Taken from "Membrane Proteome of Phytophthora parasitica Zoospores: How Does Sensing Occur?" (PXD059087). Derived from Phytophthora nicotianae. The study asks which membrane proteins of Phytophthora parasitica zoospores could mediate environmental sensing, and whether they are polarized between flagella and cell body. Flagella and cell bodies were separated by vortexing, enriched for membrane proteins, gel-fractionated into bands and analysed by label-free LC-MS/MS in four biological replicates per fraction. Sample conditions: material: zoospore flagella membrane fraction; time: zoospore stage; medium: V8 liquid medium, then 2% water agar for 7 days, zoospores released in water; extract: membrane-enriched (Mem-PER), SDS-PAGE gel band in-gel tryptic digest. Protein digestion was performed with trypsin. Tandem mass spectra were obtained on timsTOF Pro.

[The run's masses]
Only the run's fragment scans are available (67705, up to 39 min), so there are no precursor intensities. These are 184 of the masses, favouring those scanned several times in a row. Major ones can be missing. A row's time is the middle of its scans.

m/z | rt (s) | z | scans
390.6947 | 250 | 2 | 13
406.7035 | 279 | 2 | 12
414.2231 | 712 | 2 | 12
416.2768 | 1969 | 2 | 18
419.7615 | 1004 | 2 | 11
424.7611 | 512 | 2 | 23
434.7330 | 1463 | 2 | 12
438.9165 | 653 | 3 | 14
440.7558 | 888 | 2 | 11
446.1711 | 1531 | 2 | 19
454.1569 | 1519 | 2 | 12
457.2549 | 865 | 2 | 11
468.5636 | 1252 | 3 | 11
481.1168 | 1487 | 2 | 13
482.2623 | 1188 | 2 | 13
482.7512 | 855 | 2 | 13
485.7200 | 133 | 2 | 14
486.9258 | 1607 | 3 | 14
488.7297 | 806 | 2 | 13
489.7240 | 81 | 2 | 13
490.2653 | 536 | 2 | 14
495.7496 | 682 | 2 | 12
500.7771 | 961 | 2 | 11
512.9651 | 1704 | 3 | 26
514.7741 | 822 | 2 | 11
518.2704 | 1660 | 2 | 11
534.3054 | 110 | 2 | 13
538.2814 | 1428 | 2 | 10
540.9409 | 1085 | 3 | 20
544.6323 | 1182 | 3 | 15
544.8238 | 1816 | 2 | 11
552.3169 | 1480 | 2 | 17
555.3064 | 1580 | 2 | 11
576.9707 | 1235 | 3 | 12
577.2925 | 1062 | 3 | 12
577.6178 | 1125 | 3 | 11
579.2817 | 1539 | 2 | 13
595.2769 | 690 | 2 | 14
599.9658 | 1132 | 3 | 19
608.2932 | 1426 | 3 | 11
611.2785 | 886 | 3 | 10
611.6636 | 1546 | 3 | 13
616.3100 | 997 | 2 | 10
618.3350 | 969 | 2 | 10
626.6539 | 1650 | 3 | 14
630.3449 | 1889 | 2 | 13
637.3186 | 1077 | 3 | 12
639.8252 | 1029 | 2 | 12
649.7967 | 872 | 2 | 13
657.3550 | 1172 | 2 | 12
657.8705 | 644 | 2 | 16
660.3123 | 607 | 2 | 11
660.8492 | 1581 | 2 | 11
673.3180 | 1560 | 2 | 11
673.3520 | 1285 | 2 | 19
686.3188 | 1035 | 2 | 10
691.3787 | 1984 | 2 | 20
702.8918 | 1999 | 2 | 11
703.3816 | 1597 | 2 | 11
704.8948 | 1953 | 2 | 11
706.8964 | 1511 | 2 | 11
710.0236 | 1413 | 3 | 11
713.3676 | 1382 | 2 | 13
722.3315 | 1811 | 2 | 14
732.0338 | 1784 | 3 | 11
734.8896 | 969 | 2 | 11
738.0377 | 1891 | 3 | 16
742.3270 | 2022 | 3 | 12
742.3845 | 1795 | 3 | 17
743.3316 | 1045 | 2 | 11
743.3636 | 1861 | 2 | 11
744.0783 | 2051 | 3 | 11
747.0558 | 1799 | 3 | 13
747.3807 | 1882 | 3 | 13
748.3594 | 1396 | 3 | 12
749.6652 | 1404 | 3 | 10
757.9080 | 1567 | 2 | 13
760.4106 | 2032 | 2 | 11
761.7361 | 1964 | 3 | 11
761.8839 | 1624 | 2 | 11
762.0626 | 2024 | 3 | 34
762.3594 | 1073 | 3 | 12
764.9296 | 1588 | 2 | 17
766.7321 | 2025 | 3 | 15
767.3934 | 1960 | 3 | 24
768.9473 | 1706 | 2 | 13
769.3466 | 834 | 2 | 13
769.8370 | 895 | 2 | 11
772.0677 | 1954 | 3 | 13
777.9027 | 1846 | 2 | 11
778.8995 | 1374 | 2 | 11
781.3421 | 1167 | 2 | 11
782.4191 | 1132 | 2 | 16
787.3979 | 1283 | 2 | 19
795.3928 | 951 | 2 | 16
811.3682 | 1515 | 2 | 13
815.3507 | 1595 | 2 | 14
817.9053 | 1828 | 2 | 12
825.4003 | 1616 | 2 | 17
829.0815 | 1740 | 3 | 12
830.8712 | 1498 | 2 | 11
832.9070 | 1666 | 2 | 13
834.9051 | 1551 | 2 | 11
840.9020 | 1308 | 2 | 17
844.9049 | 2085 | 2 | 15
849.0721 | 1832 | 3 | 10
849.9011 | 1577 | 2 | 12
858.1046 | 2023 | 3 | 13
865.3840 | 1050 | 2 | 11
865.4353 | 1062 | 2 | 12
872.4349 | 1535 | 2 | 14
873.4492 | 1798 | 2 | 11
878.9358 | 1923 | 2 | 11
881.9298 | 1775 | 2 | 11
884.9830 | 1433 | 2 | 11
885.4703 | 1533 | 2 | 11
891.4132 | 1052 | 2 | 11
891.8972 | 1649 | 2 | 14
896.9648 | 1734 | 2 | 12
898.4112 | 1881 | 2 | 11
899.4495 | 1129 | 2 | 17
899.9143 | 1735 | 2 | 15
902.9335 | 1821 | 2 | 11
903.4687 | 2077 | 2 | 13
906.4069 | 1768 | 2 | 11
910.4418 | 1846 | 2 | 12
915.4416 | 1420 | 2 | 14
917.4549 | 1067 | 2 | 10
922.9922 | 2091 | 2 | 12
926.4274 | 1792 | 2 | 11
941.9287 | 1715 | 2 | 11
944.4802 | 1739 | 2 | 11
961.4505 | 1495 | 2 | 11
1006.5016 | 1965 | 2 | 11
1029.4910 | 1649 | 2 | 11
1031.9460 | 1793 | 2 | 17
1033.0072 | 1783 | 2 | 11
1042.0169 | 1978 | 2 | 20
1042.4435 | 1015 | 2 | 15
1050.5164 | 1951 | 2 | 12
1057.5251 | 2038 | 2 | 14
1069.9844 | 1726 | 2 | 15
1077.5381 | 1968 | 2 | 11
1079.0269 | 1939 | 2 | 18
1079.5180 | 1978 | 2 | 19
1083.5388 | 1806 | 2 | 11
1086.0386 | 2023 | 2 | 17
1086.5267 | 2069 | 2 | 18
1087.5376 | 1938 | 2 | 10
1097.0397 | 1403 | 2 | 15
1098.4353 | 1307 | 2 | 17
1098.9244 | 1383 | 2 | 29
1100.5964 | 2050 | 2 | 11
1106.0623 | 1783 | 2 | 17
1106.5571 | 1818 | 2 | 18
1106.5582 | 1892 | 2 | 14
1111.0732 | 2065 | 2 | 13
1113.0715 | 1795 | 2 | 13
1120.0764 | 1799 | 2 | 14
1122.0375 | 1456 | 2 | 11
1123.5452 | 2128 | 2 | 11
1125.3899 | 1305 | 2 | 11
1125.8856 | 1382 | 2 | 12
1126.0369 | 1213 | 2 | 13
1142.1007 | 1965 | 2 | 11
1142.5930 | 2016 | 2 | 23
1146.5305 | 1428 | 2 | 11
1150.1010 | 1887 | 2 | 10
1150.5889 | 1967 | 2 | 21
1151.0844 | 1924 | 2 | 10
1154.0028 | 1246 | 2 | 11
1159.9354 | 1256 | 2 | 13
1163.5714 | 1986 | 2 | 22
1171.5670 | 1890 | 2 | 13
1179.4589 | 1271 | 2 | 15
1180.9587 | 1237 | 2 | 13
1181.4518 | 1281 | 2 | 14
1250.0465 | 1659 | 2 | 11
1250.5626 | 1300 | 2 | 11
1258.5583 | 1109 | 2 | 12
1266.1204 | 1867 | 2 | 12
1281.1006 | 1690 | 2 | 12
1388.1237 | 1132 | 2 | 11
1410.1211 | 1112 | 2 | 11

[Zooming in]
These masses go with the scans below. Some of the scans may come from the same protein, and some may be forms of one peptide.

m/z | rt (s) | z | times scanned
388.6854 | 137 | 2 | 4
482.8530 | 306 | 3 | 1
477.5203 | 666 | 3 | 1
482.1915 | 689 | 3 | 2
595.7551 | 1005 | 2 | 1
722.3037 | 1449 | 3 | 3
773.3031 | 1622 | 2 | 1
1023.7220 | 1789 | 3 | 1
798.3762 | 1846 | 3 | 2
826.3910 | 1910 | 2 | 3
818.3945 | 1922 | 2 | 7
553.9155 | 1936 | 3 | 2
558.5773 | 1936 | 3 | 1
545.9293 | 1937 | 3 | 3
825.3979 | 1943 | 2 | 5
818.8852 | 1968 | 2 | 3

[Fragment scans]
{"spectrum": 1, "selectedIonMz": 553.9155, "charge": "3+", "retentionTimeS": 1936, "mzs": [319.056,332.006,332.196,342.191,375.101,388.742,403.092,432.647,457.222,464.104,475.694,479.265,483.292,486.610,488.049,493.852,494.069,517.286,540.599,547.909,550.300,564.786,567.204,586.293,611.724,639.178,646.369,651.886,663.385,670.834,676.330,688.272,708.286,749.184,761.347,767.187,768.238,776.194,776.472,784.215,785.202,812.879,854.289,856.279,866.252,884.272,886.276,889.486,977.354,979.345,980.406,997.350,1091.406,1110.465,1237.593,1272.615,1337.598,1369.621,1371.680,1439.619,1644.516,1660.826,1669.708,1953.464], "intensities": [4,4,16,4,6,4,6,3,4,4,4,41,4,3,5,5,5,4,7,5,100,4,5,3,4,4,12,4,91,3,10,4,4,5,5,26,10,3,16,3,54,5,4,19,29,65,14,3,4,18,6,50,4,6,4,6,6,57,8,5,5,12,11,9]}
Sequence: EC[Carbamidomethyl]PSGDDVLLAFGQK + an aluminium ion in place of three protons (+23.958 Da) (site open)
Chance of being right: 0.40
Source protein: Mitochondrial Carrier (MC) Family (AM587_10004664, W2LUN1), if the peptide is right
Peak assignments:
mz,ion
332.196,y3
388.742,y7++
479.265,y4
547.909,parent-H2O+++
550.300,y5
646.369,y6-NH3
663.385,y6
767.187,b7-H2O
776.472,y7
785.202,b7
856.279,a8
866.252,b8-H2O
884.272,b8
979.345,b9-H2O
997.350,b9

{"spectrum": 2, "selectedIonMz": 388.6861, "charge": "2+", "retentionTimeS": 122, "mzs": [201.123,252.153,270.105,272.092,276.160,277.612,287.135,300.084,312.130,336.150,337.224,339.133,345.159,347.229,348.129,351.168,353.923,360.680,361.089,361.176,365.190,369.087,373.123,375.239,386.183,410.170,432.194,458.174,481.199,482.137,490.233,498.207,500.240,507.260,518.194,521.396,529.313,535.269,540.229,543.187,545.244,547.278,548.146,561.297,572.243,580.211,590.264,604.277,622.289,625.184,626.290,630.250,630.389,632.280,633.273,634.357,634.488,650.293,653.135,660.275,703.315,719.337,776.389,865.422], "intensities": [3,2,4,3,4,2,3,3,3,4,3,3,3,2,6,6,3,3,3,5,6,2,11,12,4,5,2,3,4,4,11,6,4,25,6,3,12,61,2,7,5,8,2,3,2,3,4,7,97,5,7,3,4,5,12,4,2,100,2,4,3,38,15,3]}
Sequence: GPDC[Carbamidomethyl]SLK
Chance of being right: 0.98
Source protein: Mitochondrial Carrier (MC) Family (AM587_10004664, W2LUN1)
Peak assignments:
mz,ion
270.105,b3
347.229,y3
351.168,y6-H2O++
490.233,y4-NH3
507.260,y4
604.277,y5-H2O
622.289,y5
630.250,b6
719.337,y6

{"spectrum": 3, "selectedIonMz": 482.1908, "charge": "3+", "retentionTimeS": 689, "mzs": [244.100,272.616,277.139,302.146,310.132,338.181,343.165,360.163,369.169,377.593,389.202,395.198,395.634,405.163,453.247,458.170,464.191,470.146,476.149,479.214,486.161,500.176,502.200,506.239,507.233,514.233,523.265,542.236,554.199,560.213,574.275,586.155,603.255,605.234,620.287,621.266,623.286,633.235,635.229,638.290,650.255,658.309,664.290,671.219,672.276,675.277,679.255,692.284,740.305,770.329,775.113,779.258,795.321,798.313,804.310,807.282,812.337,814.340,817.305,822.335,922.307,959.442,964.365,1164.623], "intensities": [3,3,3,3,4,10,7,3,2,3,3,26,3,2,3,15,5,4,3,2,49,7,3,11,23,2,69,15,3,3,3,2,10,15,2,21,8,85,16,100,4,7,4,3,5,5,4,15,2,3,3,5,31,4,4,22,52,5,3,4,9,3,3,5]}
Sequence: HMGC[Carbamidomethyl]FC[Propionamide]DQGYR
Chance of being right: 0.90
Source protein: Mitochondrial Carrier (MC) Family (AM587_10004664, W2LUN1)
Peak assignments:
mz,ion
338.181,y2
395.198,y3
486.161,b4
506.239,y4-NH3
523.265,y4
554.199,b9++
560.213,y8++
605.234,a5
620.287,y5-H2O
621.266,y5-NH3
633.235,b5
638.290,y5
795.321,y6-NH3
807.282,b6
812.337,y6
922.307,b7

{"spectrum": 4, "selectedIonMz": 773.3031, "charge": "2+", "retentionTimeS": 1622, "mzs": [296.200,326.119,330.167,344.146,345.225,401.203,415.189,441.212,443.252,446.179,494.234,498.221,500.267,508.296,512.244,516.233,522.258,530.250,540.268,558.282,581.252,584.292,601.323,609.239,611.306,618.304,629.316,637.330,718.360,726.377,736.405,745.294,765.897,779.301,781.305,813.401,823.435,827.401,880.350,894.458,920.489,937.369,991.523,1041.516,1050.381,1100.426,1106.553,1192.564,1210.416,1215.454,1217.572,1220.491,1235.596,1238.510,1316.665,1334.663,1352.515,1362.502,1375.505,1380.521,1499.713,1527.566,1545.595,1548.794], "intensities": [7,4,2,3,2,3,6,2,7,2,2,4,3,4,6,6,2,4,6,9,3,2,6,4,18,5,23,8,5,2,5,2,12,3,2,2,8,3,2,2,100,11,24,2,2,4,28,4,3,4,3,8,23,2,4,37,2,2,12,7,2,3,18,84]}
Sequence: GLC[Carbamidomethyl]DYGTGHC[Carbamidomethyl]VC[Carbamidomethyl]F
Chance of being right: 0.90
Source protein: Mitochondrial Carrier (MC) Family (AM587_10004664, W2LUN1)
Peak assignments:
mz,ion
326.119,y2
446.179,b4
609.239,b5
779.301,y6
880.350,y7
937.369,y8
1100.426,y9
1215.454,y10
1220.491,b11
1362.502,b12-H2O
1375.505,y11
1380.521,b12
1545.595,parent

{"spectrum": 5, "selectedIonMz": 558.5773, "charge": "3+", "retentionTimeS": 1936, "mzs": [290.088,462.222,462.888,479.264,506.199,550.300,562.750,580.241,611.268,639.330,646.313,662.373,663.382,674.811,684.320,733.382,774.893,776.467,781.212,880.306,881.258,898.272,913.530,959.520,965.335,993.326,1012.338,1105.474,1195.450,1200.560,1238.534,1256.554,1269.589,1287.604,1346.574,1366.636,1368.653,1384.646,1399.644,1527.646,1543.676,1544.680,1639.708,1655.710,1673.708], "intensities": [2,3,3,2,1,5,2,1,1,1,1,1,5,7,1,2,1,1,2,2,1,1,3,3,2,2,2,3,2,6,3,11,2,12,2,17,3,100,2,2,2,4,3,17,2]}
Sequence: EC[Carbamidomethyl]PSGDDVLLAFGQK plus a calcium ion in place of two protons (+37.947 Da), site not determined
Chance of being right: 0.90
Source protein: Mitochondrial Carrier (MC) Family (AM587_10004664, W2LUN1)
Peak assignments:
mz,ion
462.222,y13+++
479.264,y4
550.300,y5
663.382,y6
684.320,y13-NH3++
776.467,y7
898.272,b8
993.326,b9-H2O
1195.450,b11
1200.560,y11
1269.589,y12-H2O
1287.604,y12
1366.636,y13-H2O
1384.646,y13
1527.646,y14-NH3
1544.680,y14

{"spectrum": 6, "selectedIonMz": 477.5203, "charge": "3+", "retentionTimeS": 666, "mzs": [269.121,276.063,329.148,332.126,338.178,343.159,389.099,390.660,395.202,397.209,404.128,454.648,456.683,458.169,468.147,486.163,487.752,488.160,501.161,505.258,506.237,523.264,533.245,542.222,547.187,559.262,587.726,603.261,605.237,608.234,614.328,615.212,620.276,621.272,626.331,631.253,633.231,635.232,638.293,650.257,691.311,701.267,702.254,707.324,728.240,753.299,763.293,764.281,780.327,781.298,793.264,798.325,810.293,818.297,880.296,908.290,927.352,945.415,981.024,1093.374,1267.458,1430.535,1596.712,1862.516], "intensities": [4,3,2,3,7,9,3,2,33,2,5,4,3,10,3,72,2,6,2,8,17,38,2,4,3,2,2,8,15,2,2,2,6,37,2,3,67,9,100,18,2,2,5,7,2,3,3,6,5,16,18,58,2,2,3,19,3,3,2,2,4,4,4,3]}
Compared with scan 3, this peptide measures about 14.01 Da lighter. Recurring here: scan 3's b4, b5, y3, y4 and y5. Moved by the same mass, divided by the ion's charge: that scan's b6 to 793.264, b7 to 908.290, b9++ to 547.187, y6 to 798.325.
Sequence: HMGC[Carbamidomethyl]FC[Carbamidomethyl]DQGYR
Chance of being right: 0.99
Source protein: Mitochondrial Carrier (MC) Family (AM587_10004664, W2LUN1)
Peak assignments:
mz,ion
390.660,y6-H2O++
395.202,y3
404.128,C[Carbamidomethyl]DQ internal
454.648,b7++
458.169,a4
468.147,b4-H2O
486.163,b4
505.258,y4-H2O
506.237,y4-NH3
523.264,y4
547.187,b9++
605.237,a5
615.212,b5-H2O
620.276,y5-H2O
621.272,y5-NH3
633.231,b5
638.293,y5
781.298,y6-NH3
793.264,b6
798.325,y6
880.296,a7
908.290,b7
1093.374,b9

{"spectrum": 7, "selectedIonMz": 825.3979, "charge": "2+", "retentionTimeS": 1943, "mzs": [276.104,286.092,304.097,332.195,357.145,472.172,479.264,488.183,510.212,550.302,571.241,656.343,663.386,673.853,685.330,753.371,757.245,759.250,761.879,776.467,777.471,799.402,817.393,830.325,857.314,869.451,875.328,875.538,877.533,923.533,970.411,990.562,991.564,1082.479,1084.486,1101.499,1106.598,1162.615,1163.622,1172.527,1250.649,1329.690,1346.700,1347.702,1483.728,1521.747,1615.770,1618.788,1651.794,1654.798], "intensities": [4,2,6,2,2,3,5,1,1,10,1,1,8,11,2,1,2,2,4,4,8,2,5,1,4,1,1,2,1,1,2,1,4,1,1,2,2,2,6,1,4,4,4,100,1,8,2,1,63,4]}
Compared with scan 5, the neutral mass is about 23.93 Da lighter. The peaks in common include that scan's y4, y5, y6 and y7.
Sequence: E[Methyl]C[Carbamidomethyl]PSGDDVLLAFGQK
Chance of being right: 0.90
Source protein: Mitochondrial Carrier (MC) Family (AM587_10004664, W2LUN1)
Peak assignments:
mz,ion
276.104,a2
304.097,b2
332.195,y3
357.145,PSGD internal
472.172,PSGDD internal
479.264,y4
488.183,b4
550.302,y5
571.241,PSGDDV internal
663.386,y6
673.853,y13++
757.245,b7-H2O
776.467,y7
875.538,y8
990.562,y9
1082.479,b10-H2O
1162.615,y11
1346.700,y13

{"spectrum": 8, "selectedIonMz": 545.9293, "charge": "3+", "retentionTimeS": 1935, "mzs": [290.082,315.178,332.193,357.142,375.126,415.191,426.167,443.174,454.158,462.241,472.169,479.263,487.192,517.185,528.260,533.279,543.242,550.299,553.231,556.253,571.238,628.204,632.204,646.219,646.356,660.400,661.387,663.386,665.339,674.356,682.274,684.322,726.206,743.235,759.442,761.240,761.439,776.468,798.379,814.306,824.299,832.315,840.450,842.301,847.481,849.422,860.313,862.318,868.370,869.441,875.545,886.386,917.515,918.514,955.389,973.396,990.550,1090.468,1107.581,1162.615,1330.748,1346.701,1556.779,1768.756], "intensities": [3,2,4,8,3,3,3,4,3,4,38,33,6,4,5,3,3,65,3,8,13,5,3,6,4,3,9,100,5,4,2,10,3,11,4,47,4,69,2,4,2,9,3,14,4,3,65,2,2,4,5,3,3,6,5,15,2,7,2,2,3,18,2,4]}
Compared with scan 7, this peptide measures about 14.02 Da lighter. Recurring here: that scan's y3, y4, y5, y6, y7, y8, y11 and y13. Moved by the same mass: that scan's b2 to 290.082.
Sequence: EC[Carbamidomethyl]PSGDDVLLAFGQK
Chance of being right: 0.99
Source protein: Mitochondrial Carrier (MC) Family (AM587_10004664, W2LUN1)
Peak assignments:
mz,ion
290.082,b2
332.193,y3
357.142,PSGD internal
462.241,y4-NH3
472.169,PSGDD internal
479.263,y4
533.279,y5-NH3
550.299,y5
571.238,PSGDDV internal
628.204,b6-H2O
646.219,b6
646.356,y6-NH3
663.386,y6
665.339,y13-NH3++
743.235,b7-H2O
759.442,y7-NH3
761.240,b7
776.468,y7
832.315,a8
842.301,b8-H2O
860.313,b8
875.545,y8
955.389,b9-H2O
973.396,b9
1162.615,y11
1346.701,y13

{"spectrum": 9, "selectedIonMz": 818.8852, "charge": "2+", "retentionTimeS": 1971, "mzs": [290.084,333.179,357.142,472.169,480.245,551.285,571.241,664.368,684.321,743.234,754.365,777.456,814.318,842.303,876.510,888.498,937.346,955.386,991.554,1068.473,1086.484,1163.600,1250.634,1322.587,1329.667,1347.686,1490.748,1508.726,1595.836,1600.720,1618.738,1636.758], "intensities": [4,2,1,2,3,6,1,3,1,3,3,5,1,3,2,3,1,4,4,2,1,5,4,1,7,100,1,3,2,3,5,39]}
Against scan 8, the neutral mass is about 0.99 Da heavier. Recurring here: scan 8's b2. Shifted by that mass: scan 8's y3 to 333.179, y4 to 480.245, y5 to 551.285, y6 to 664.368, y7 to 777.456.
Sequence: EC[Carbamidomethyl]PSGDDVLLAFGQ[Deamidated]K
Chance of being right: 0.95
Source protein: Mitochondrial Carrier (MC) Family (AM587_10004664, W2LUN1)
Peak assignments:
mz,ion
290.084,b2
333.179,y3
357.142,PSGD internal
472.169,PSGDD internal
480.245,y4
551.285,y5
571.241,PSGDDV internal
664.368,y6
743.234,b7-H2O
754.365,y14++
777.456,y7
842.303,b8-H2O
955.386,b9-H2O
991.554,y9
1068.473,b10-H2O
1086.484,b10
1163.600,y11
1250.634,y12
1329.667,y13-H2O
1347.686,y13
1636.758,parent

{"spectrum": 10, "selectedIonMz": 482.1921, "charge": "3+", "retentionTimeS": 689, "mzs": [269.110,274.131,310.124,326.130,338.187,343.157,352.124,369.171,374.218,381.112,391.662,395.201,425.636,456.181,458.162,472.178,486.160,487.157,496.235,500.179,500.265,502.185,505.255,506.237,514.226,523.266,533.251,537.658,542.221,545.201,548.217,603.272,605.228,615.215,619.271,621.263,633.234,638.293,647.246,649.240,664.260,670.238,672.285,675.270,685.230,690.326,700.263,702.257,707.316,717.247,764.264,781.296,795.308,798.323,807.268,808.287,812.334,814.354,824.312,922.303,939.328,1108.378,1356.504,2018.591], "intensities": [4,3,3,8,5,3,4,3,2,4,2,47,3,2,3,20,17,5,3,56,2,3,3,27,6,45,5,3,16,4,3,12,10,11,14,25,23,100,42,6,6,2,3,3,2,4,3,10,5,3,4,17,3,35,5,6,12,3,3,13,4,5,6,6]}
Same precursor as scan 3 and at about the same time. A modification may sit on another residue here, which would move the fragments between the two sites. Recurring here: scan 3's b6, b7, y2, y3, y4 and y5.
Sequence: HMGC[Propionamide]FC[Carbamidomethyl]DQGYR
Chance of being right: 0.90
Source protein: Mitochondrial Carrier (MC) Family (AM587_10004664, W2LUN1)
Peak assignments:
mz,ion
269.110,b2
326.130,b3
338.187,y2
395.201,y3
500.179,b4
505.255,y4-H2O
506.237,y4-NH3
523.266,y4
545.201,b9-H2O++
621.263,y5-NH3
638.293,y5
647.246,b5
781.296,y6-NH3
798.323,y6
807.268,b6
922.303,b7

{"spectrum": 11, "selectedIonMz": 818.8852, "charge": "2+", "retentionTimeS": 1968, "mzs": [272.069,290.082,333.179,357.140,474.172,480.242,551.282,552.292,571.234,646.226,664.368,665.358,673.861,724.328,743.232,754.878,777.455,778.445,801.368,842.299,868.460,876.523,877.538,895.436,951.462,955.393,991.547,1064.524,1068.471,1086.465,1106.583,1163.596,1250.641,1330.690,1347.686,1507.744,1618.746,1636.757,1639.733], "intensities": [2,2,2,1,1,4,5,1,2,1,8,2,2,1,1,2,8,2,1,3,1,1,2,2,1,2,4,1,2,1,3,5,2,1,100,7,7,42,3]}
The same precursor as scan 9 and at about the same time. Shared peaks include that scan's y4, y5, y6, y7, y9, y11, y12 and y13.
Sequence: EC[Carbamidomethyl]PSGDDVLLAFGQ[Deamidated]K
Chance of being right: 0.95
Source protein: Mitochondrial Carrier (MC) Family (AM587_10004664, W2LUN1)
Peak assignments:
mz,ion
272.069,b2-H2O
290.082,b2
333.179,y3
357.140,PSGD internal
474.172,b4
480.242,y4
551.282,y5
646.226,b6
664.368,y6
743.232,b7-H2O
777.455,y7
842.299,b8-H2O
876.523,y8
955.393,b9-H2O
991.547,y9
1068.471,b10-H2O
1086.465,b10
1106.583,y10
1163.596,y11
1250.641,y12
1347.686,y13
1507.744,y14
1636.757,parent

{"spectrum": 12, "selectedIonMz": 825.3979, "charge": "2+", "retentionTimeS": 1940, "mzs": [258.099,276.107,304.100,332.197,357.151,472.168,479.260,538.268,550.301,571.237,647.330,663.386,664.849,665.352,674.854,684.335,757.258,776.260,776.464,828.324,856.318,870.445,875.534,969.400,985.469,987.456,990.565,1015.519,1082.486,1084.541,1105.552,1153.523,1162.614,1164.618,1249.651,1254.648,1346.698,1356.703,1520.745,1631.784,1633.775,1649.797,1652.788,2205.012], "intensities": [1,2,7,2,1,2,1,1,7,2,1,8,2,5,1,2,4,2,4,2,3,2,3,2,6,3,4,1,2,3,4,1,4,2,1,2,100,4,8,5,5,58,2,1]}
Against scan 8, this peptide measures about 14.02 Da heavier. Shared peaks include that scan's y3, y4, y5, y6, y7, y8, y11 and y13. Shifted by that mass: scan 8's b2 to 304.100.
Sequence: EC[Propionamide]PSGDDVLLAFGQK
Chance of being right: 0.90
Source protein: Mitochondrial Carrier (MC) Family (AM587_10004664, W2LUN1)
Peak assignments:
mz,ion
304.100,b2
332.197,y3
472.168,PSGDD internal
479.260,y4
550.301,y5
571.237,PSGDDV internal
663.386,y6
664.849,y13-H2O++
757.258,b7-H2O
776.464,y7
856.318,b8-H2O
875.534,y8
969.400,b9-H2O
990.565,y9
1082.486,b10-H2O
1153.523,b11-H2O
1162.614,y11
1249.651,y12
1346.698,y13
1520.745,y14
1649.797,parent

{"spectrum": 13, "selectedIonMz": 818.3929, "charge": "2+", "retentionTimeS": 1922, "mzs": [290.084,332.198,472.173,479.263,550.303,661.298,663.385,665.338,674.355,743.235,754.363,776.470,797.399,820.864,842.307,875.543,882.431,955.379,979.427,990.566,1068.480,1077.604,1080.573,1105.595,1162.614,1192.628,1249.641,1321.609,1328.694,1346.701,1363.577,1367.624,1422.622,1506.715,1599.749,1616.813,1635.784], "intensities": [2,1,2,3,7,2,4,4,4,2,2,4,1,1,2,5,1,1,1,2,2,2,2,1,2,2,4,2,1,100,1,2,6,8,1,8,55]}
Same neutral mass as scan 8, in a different charge state and at about the same time. Shared peaks include scan 8's y3, y4, y5, y6, y7, y8, y11 and y13.
Sequence: EC[Carbamidomethyl]PSGDDVLLAFGQK
Chance of being right: 0.99
Source protein: Mitochondrial Carrier (MC) Family (AM587_10004664, W2LUN1)
Peak assignments:
mz,ion
290.084,b2
332.198,y3
472.173,PSGDD internal
479.263,y4
550.303,y5
663.385,y6
665.338,y13-NH3++
743.235,b7-H2O
776.470,y7
842.307,b8-H2O
875.543,y8
955.379,b9-H2O
990.566,y9
1068.480,b10-H2O
1105.595,y10
1162.614,y11
1249.641,y12
1328.694,y13-H2O
1346.701,y13
1635.784,parent

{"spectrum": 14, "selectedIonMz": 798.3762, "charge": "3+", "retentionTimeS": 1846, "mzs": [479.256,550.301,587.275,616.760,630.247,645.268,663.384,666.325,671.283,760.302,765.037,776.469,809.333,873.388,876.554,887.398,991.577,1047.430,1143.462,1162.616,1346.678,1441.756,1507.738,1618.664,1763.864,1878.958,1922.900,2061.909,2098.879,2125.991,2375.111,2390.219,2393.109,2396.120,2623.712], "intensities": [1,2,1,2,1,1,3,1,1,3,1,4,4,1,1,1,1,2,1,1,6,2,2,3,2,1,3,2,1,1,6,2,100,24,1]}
Against scan 13, the neutral mass is about 757.34 Da heavier. Recurring here: scan 13's y4, y5, y6, y7, y11 and y13. Moved by the same mass: that scan's b2 to 1047.430 (b9 here).
Sequence: GPDC[Carbamidomethyl]SLKEC[Carbamidomethyl]PSGDDVLLAFGQK
Chance of being right: 0.90
Source protein: Mitochondrial Carrier (MC) Family (AM587_10004664, W2LUN1)
Peak assignments:
mz,ion
479.256,y4
550.301,y5
630.247,b6
663.384,y6
776.469,y7
809.333,b15++
887.398,b8
1047.430,b9
1162.616,y11
1346.678,y13
1763.864,y16
2061.909,b19
2393.109,parent

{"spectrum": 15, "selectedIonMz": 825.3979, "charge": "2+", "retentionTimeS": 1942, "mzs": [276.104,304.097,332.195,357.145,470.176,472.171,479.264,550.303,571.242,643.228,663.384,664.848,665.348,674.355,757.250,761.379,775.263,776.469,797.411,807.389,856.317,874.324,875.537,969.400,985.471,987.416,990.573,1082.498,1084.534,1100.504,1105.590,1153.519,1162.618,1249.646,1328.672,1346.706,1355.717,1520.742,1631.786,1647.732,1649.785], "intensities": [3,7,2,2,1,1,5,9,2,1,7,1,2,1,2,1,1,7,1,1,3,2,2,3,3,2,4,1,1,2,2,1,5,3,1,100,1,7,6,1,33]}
Same precursor as scan 12 and at about the same time. Recurring here: scan 12's y6, y7, y8, y9, y11, y12, y13 and y14.
Sequence: EC[Propionamide]PSGDDVLLAFGQK
Chance of being right: 0.90
Source protein: Mitochondrial Carrier (MC) Family (AM587_10004664, W2LUN1)
Peak assignments:
mz,ion
276.104,a2
304.097,b2
332.195,y3
357.145,PSGD internal
470.176,b4-H2O
472.171,PSGDD internal
479.264,y4
550.303,y5
571.242,PSGDDV internal
663.384,y6
664.848,y13-H2O++
665.348,y13-NH3++
757.250,b7-H2O
775.263,b7
776.469,y7
856.317,b8-H2O
874.324,b8
875.537,y8
969.400,b9-H2O
987.416,b9
990.573,y9
1082.498,b10-H2O
1100.504,b10
1105.590,y10
1153.519,b11-H2O
1162.618,y11
1249.646,y12
1328.672,y13-H2O
1346.706,y13
1520.742,y14
1649.785,parent

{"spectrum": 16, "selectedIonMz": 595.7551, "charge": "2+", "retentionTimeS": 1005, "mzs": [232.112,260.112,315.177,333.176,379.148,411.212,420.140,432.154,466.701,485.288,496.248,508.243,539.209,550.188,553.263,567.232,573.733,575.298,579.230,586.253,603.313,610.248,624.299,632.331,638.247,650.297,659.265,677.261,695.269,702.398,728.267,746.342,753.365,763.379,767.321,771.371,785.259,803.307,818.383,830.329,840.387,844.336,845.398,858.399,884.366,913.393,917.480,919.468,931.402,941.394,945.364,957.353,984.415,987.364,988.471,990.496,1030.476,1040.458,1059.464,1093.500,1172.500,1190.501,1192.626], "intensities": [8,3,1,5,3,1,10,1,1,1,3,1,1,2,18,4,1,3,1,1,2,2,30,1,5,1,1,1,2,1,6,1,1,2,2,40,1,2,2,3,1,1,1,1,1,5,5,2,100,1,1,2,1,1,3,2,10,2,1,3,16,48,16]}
Sequence: C[Carbamidomethyl]VC[Carbamidomethyl]FAGYEGK
Chance of being right: 0.99
Source protein: Mitochondrial Carrier (MC) Family (AM587_10004664, W2LUN1)
Peak assignments:
mz,ion
232.112,a2
333.176,y3
379.148,C[Carbamidomethyl]FA internal
420.140,b3
496.248,y4
553.263,y5
610.248,a5
624.299,y6
638.247,b5
677.261,b6-H2O
695.269,b6
753.365,y7-H2O
771.371,y7
913.393,y8-H2O
931.402,y8
987.364,b8
1030.476,y9
1190.501,parent

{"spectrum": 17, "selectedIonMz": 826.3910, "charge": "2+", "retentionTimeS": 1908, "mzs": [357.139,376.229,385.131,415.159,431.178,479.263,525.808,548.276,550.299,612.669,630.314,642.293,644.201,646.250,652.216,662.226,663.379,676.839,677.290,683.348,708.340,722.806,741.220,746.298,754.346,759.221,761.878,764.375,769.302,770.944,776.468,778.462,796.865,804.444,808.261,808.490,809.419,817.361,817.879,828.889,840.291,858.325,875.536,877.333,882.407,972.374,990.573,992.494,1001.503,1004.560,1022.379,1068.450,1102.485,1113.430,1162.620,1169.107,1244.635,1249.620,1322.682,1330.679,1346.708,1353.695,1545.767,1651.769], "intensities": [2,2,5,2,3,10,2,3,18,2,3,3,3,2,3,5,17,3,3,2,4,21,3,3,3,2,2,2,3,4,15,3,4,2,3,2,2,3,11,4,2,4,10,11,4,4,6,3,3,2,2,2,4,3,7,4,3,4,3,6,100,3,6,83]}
Relative to scan 13, this peptide measures about 16.00 Da heavier. Shared peaks include that scan's y4, y5, y6, y7, y8, y9, y11 and y12.
Sequence: EC[Carbamidomethyl]P[Oxidation]SGDDVLLAFGQK
Chance of being right: 0.60
Source protein: Mitochondrial Carrier (MC) Family (AM587_10004664, W2LUN1), if the peptide is right
Peak assignments:
mz,ion
479.263,y4
550.299,y5
644.201,b6-H2O
663.379,y6
759.221,b7-H2O
761.878,y14++
776.468,y7
817.879,parent-NH3++
875.536,y8
990.573,y9
1102.485,b10
1162.620,y11
1249.620,y12
1651.769,parent

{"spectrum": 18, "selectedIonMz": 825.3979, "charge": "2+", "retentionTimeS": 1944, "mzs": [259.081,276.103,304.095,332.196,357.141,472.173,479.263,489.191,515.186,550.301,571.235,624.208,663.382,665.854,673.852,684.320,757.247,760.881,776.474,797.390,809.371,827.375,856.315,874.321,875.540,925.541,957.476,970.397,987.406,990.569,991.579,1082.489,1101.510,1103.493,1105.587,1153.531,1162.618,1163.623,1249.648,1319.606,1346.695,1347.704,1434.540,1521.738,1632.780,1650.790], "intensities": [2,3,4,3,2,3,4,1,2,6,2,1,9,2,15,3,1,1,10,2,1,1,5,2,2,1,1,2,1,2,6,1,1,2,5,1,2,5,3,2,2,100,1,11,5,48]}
Same precursor as scan 7 and at about the same time. Recurring here: that scan's y5, y6, y7, y8, y9, y11, y13 and y13++.
Sequence: E[Methyl]C[Carbamidomethyl]PSGDDVLLAFGQK
Chance of being right: 0.90
Source protein: Mitochondrial Carrier (MC) Family (AM587_10004664, W2LUN1)
Peak assignments:
mz,ion
276.103,a2
304.095,b2
332.196,y3
357.141,PSGD internal
479.263,y4
550.301,y5
571.235,PSGDDV internal
663.382,y6
673.852,y13++
757.247,b7-H2O
776.474,y7
856.315,b8-H2O
874.321,b8
875.540,y8
987.406,b9
990.569,y9
1082.489,b10-H2O
1105.587,y10
1153.531,b11-H2O
1162.618,y11
1249.648,y12
1346.695,y13

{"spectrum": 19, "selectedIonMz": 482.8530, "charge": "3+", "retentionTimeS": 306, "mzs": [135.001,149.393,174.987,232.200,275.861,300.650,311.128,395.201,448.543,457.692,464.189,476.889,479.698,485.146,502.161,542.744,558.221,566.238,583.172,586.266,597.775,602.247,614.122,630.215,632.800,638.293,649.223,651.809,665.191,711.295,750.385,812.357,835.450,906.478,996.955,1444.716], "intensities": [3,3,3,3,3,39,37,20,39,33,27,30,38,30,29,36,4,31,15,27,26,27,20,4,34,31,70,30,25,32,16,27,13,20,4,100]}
Relative to scan 6, this peptide measures about 16.00 Da heavier. The peaks in common include scan 6's y3 and y5. Shifted by that mass: scan 6's b4 to 502.161, b5 to 649.223.
Sequence: HM[Oxidation]GC[Carbamidomethyl]FC[Carbamidomethyl]DQGYR
Chance of being right: 0.90
Source protein: Mitochondrial Carrier (MC) Family (AM587_10004664, W2LUN1)
Peak assignments:
mz,ion
395.201,y3
464.189,y7-H2O++
502.161,b4
638.293,y5
649.223,b5

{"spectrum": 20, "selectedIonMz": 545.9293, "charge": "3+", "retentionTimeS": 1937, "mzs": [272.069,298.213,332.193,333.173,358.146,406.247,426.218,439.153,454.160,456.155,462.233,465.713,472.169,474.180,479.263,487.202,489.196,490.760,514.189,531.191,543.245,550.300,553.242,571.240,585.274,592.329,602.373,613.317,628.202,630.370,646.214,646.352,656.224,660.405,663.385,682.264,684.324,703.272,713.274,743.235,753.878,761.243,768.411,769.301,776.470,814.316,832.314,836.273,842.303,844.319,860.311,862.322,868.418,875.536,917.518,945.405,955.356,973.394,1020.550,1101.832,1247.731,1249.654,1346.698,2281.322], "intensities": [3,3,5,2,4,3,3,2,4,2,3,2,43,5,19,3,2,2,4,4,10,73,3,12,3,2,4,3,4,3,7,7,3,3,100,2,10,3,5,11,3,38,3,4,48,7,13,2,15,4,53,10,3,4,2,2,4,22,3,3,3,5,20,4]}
The same precursor as scan 8 and at about the same time. Shared peaks include scan 8's b9, y3, y4, y5, y6, y7, y8 and y13.
Sequence: EC[Carbamidomethyl]PSGDDVLLAFGQK
Chance of being right: 0.99
Source protein: Mitochondrial Carrier (MC) Family (AM587_10004664, W2LUN1)
Peak assignments:
mz,ion
272.069,b2-H2O
298.213,LLA internal
332.193,y3
456.155,b4-H2O
462.233,y4-NH3
472.169,PSGDD internal
479.263,y4
531.191,b5
550.300,y5
571.240,PSGDDV internal
628.202,b6-H2O
646.214,b6
646.352,y6-NH3
663.385,y6
743.235,b7-H2O
761.243,b7
776.470,y7
832.314,a8
842.303,b8-H2O
860.311,b8
875.536,y8
945.405,a9
973.394,b9
1249.654,y12
1346.698,y13

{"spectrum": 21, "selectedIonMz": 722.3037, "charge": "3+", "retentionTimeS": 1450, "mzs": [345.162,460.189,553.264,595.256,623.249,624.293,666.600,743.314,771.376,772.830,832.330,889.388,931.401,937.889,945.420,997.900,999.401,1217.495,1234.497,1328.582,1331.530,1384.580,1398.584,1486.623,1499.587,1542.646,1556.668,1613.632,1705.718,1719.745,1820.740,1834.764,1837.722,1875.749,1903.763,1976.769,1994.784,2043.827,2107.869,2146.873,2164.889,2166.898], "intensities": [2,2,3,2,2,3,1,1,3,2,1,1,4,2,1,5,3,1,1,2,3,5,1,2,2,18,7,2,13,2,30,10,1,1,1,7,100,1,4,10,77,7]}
Against scan 16, this peptide measures about 974.39 Da heavier. Shared peaks include that scan's y5, y6, y7 and y8.
Sequence: GLC[Propionamide]DYGTGHC[Carbamidomethyl]VC[Carbamidomethyl]FAGYEGK
Chance of being right: 0.90
Source protein: Mitochondrial Carrier (MC) Family (AM587_10004664, W2LUN1)
Peak assignments:
mz,ion
345.162,b3
460.189,b4
553.264,y5
595.256,a5
623.249,b5
624.293,y6
743.314,y13++
771.376,y7
931.401,y8
997.900,y17++
1234.497,b11
1384.580,y12
1542.646,y14
1705.718,y15
1820.740,y16
1976.769,y17-H2O
1994.784,y17
2107.869,y18
2164.889,parent

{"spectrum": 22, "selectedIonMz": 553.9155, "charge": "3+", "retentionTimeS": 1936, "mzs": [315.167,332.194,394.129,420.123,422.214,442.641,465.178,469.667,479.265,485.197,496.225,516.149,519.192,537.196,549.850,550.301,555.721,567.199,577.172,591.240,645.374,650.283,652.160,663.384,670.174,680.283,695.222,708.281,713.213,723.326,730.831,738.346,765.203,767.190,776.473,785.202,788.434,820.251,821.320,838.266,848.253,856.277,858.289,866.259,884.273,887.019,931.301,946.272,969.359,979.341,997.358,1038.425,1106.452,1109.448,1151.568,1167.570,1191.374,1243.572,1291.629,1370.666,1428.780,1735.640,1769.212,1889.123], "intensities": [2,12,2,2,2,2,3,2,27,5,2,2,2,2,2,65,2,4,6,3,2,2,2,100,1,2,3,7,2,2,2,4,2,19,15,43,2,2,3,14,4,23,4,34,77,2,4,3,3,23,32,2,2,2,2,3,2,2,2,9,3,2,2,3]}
Against scan 13, this peptide measures about 23.95 Da heavier. Recurring here: scan 13's y3, y4, y5, y6 and y7. Shifted by that mass: that scan's y13 to 1370.666.
Sequence: EC[Carbamidomethyl]PSGDDVLLAFGQK with an aluminium ion in place of three protons (+23.958 Da) (unlocalised)
Chance of being right: 0.90
Source protein: Mitochondrial Carrier (MC) Family (AM587_10004664, W2LUN1)
Peak assignments:
mz,ion
315.167,y3-NH3
332.194,y3
479.265,y4
550.301,y5
652.160,b6-H2O
663.384,y6
670.174,b6
767.190,b7-H2O
776.473,y7
785.202,b7
856.277,a8
866.259,b8-H2O
884.273,b8
969.359,a9
979.341,b9-H2O
997.358,b9
1370.666,y13

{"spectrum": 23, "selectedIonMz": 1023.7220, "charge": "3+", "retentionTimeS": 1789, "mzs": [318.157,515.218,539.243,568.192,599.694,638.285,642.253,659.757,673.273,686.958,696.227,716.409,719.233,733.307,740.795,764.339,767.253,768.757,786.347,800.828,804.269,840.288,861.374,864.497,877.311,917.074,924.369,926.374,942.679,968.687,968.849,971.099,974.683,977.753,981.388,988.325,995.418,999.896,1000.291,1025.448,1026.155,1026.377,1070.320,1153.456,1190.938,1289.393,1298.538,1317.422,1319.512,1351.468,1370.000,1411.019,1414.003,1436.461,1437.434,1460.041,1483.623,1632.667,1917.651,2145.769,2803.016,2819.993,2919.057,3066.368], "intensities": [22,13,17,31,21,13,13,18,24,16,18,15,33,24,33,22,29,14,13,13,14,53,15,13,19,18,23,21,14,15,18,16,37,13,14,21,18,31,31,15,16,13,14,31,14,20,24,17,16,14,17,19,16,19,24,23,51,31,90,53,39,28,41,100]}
Sequence: C[Carbamidomethyl]NYESGEC[Carbamidomethyl]EC[Carbamidomethyl]FPGYYGTAC[Carbamidomethyl]DSQTTVN
Chance of being right: 0.90
Source protein: Mitochondrial Carrier (MC) Family (AM587_10004664, W2LUN1)
Peak assignments:
mz,ion
764.339,y7
840.288,b7
924.369,y8
995.418,y9
1289.393,b10
1298.538,y12-H2O
1436.461,b11
2145.769,b18
2819.993,b24-H2O
2919.057,b25-H2O

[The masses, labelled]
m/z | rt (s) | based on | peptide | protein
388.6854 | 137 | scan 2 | GPDC[Carbamidomethyl]SLK | Mitochondrial Carrier (MC) Family (W2LUN1)
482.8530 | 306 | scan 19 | HM[Oxidation]GC[Carbamidomethyl]FC[Carbamidomethyl]DQGYR | Mitochondrial Carrier (MC) Family (W2LUN1)
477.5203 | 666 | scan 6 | HMGC[Carbamidomethyl]FC[Carbamidomethyl]DQGYR | Mitochondrial Carrier (MC) Family (W2LUN1)
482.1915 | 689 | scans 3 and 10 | HMGC[Carbamidomethyl]FC[Propionamide]DQGYR | Mitochondrial Carrier (MC) Family (W2LUN1)
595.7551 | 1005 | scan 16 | C[Carbamidomethyl]VC[Carbamidomethyl]FAGYEGK | Mitochondrial Carrier (MC) Family (W2LUN1)
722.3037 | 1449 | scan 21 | GLC[Propionamide]DYGTGHC[Carbamidomethyl]VC[Carbamidomethyl]FAGYEGK | Mitochondrial Carrier (MC) Family (W2LUN1)
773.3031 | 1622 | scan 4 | GLC[Carbamidomethyl]DYGTGHC[Carbamidomethyl]VC[Carbamidomethyl]F | Mitochondrial Carrier (MC) Family (W2LUN1)
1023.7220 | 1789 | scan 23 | C[Carbamidomethyl]NYESGEC[Carbamidomethyl]EC[Carbamidomethyl]FPGYYGTAC[Carbamidomethyl]DSQTTVN | Mitochondrial Carrier (MC) Family (W2LUN1)
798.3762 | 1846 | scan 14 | GPDC[Carbamidomethyl]SLKEC[Carbamidomethyl]PSGDDVLLAFGQK | Mitochondrial Carrier (MC) Family (W2LUN1)
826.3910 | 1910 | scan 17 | EC[Carbamidomethyl]P[Oxidation]SGDDVLLAFGQK (uncertain) | Mitochondrial Carrier (MC) Family (W2LUN1), if the peptide is right
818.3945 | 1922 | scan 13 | EC[Carbamidomethyl]PSGDDVLLAFGQK | Mitochondrial Carrier (MC) Family (W2LUN1)
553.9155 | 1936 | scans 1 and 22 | EC[Carbamidomethyl]PSGDDVLLAFGQK + an aluminium ion in place of three protons (+23.958 Da) (site open) | Mitochondrial Carrier (MC) Family (W2LUN1)
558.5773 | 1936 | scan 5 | EC[Carbamidomethyl]PSGDDVLLAFGQK plus a calcium ion in place of two protons (+37.947 Da), site not determined | Mitochondrial Carrier (MC) Family (W2LUN1)
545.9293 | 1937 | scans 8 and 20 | EC[Carbamidomethyl]PSGDDVLLAFGQK | Mitochondrial Carrier (MC) Family (W2LUN1)
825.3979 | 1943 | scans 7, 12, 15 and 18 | E[Methyl]C[Carbamidomethyl]PSGDDVLLAFGQK | Mitochondrial Carrier (MC) Family (W2LUN1)
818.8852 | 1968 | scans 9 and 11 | EC[Carbamidomethyl]PSGDDVLLAFGQ[Deamidated]K | Mitochondrial Carrier (MC) Family (W2LUN1)

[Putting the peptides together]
- Scans 2, 3, 4, 5, 6, 7, 8, 9, 10, 11, 12, 13, 14, 15, 16, 18, 19, 20, 21, 22 and 23: 8 peptides of Mitochondrial Carrier (MC) Family (AM587_10004664, W2LUN1). These scans cover residues 98-116, 158-190 and 201-226 of its 226 residues. Scans 1 and 17 may belong here too.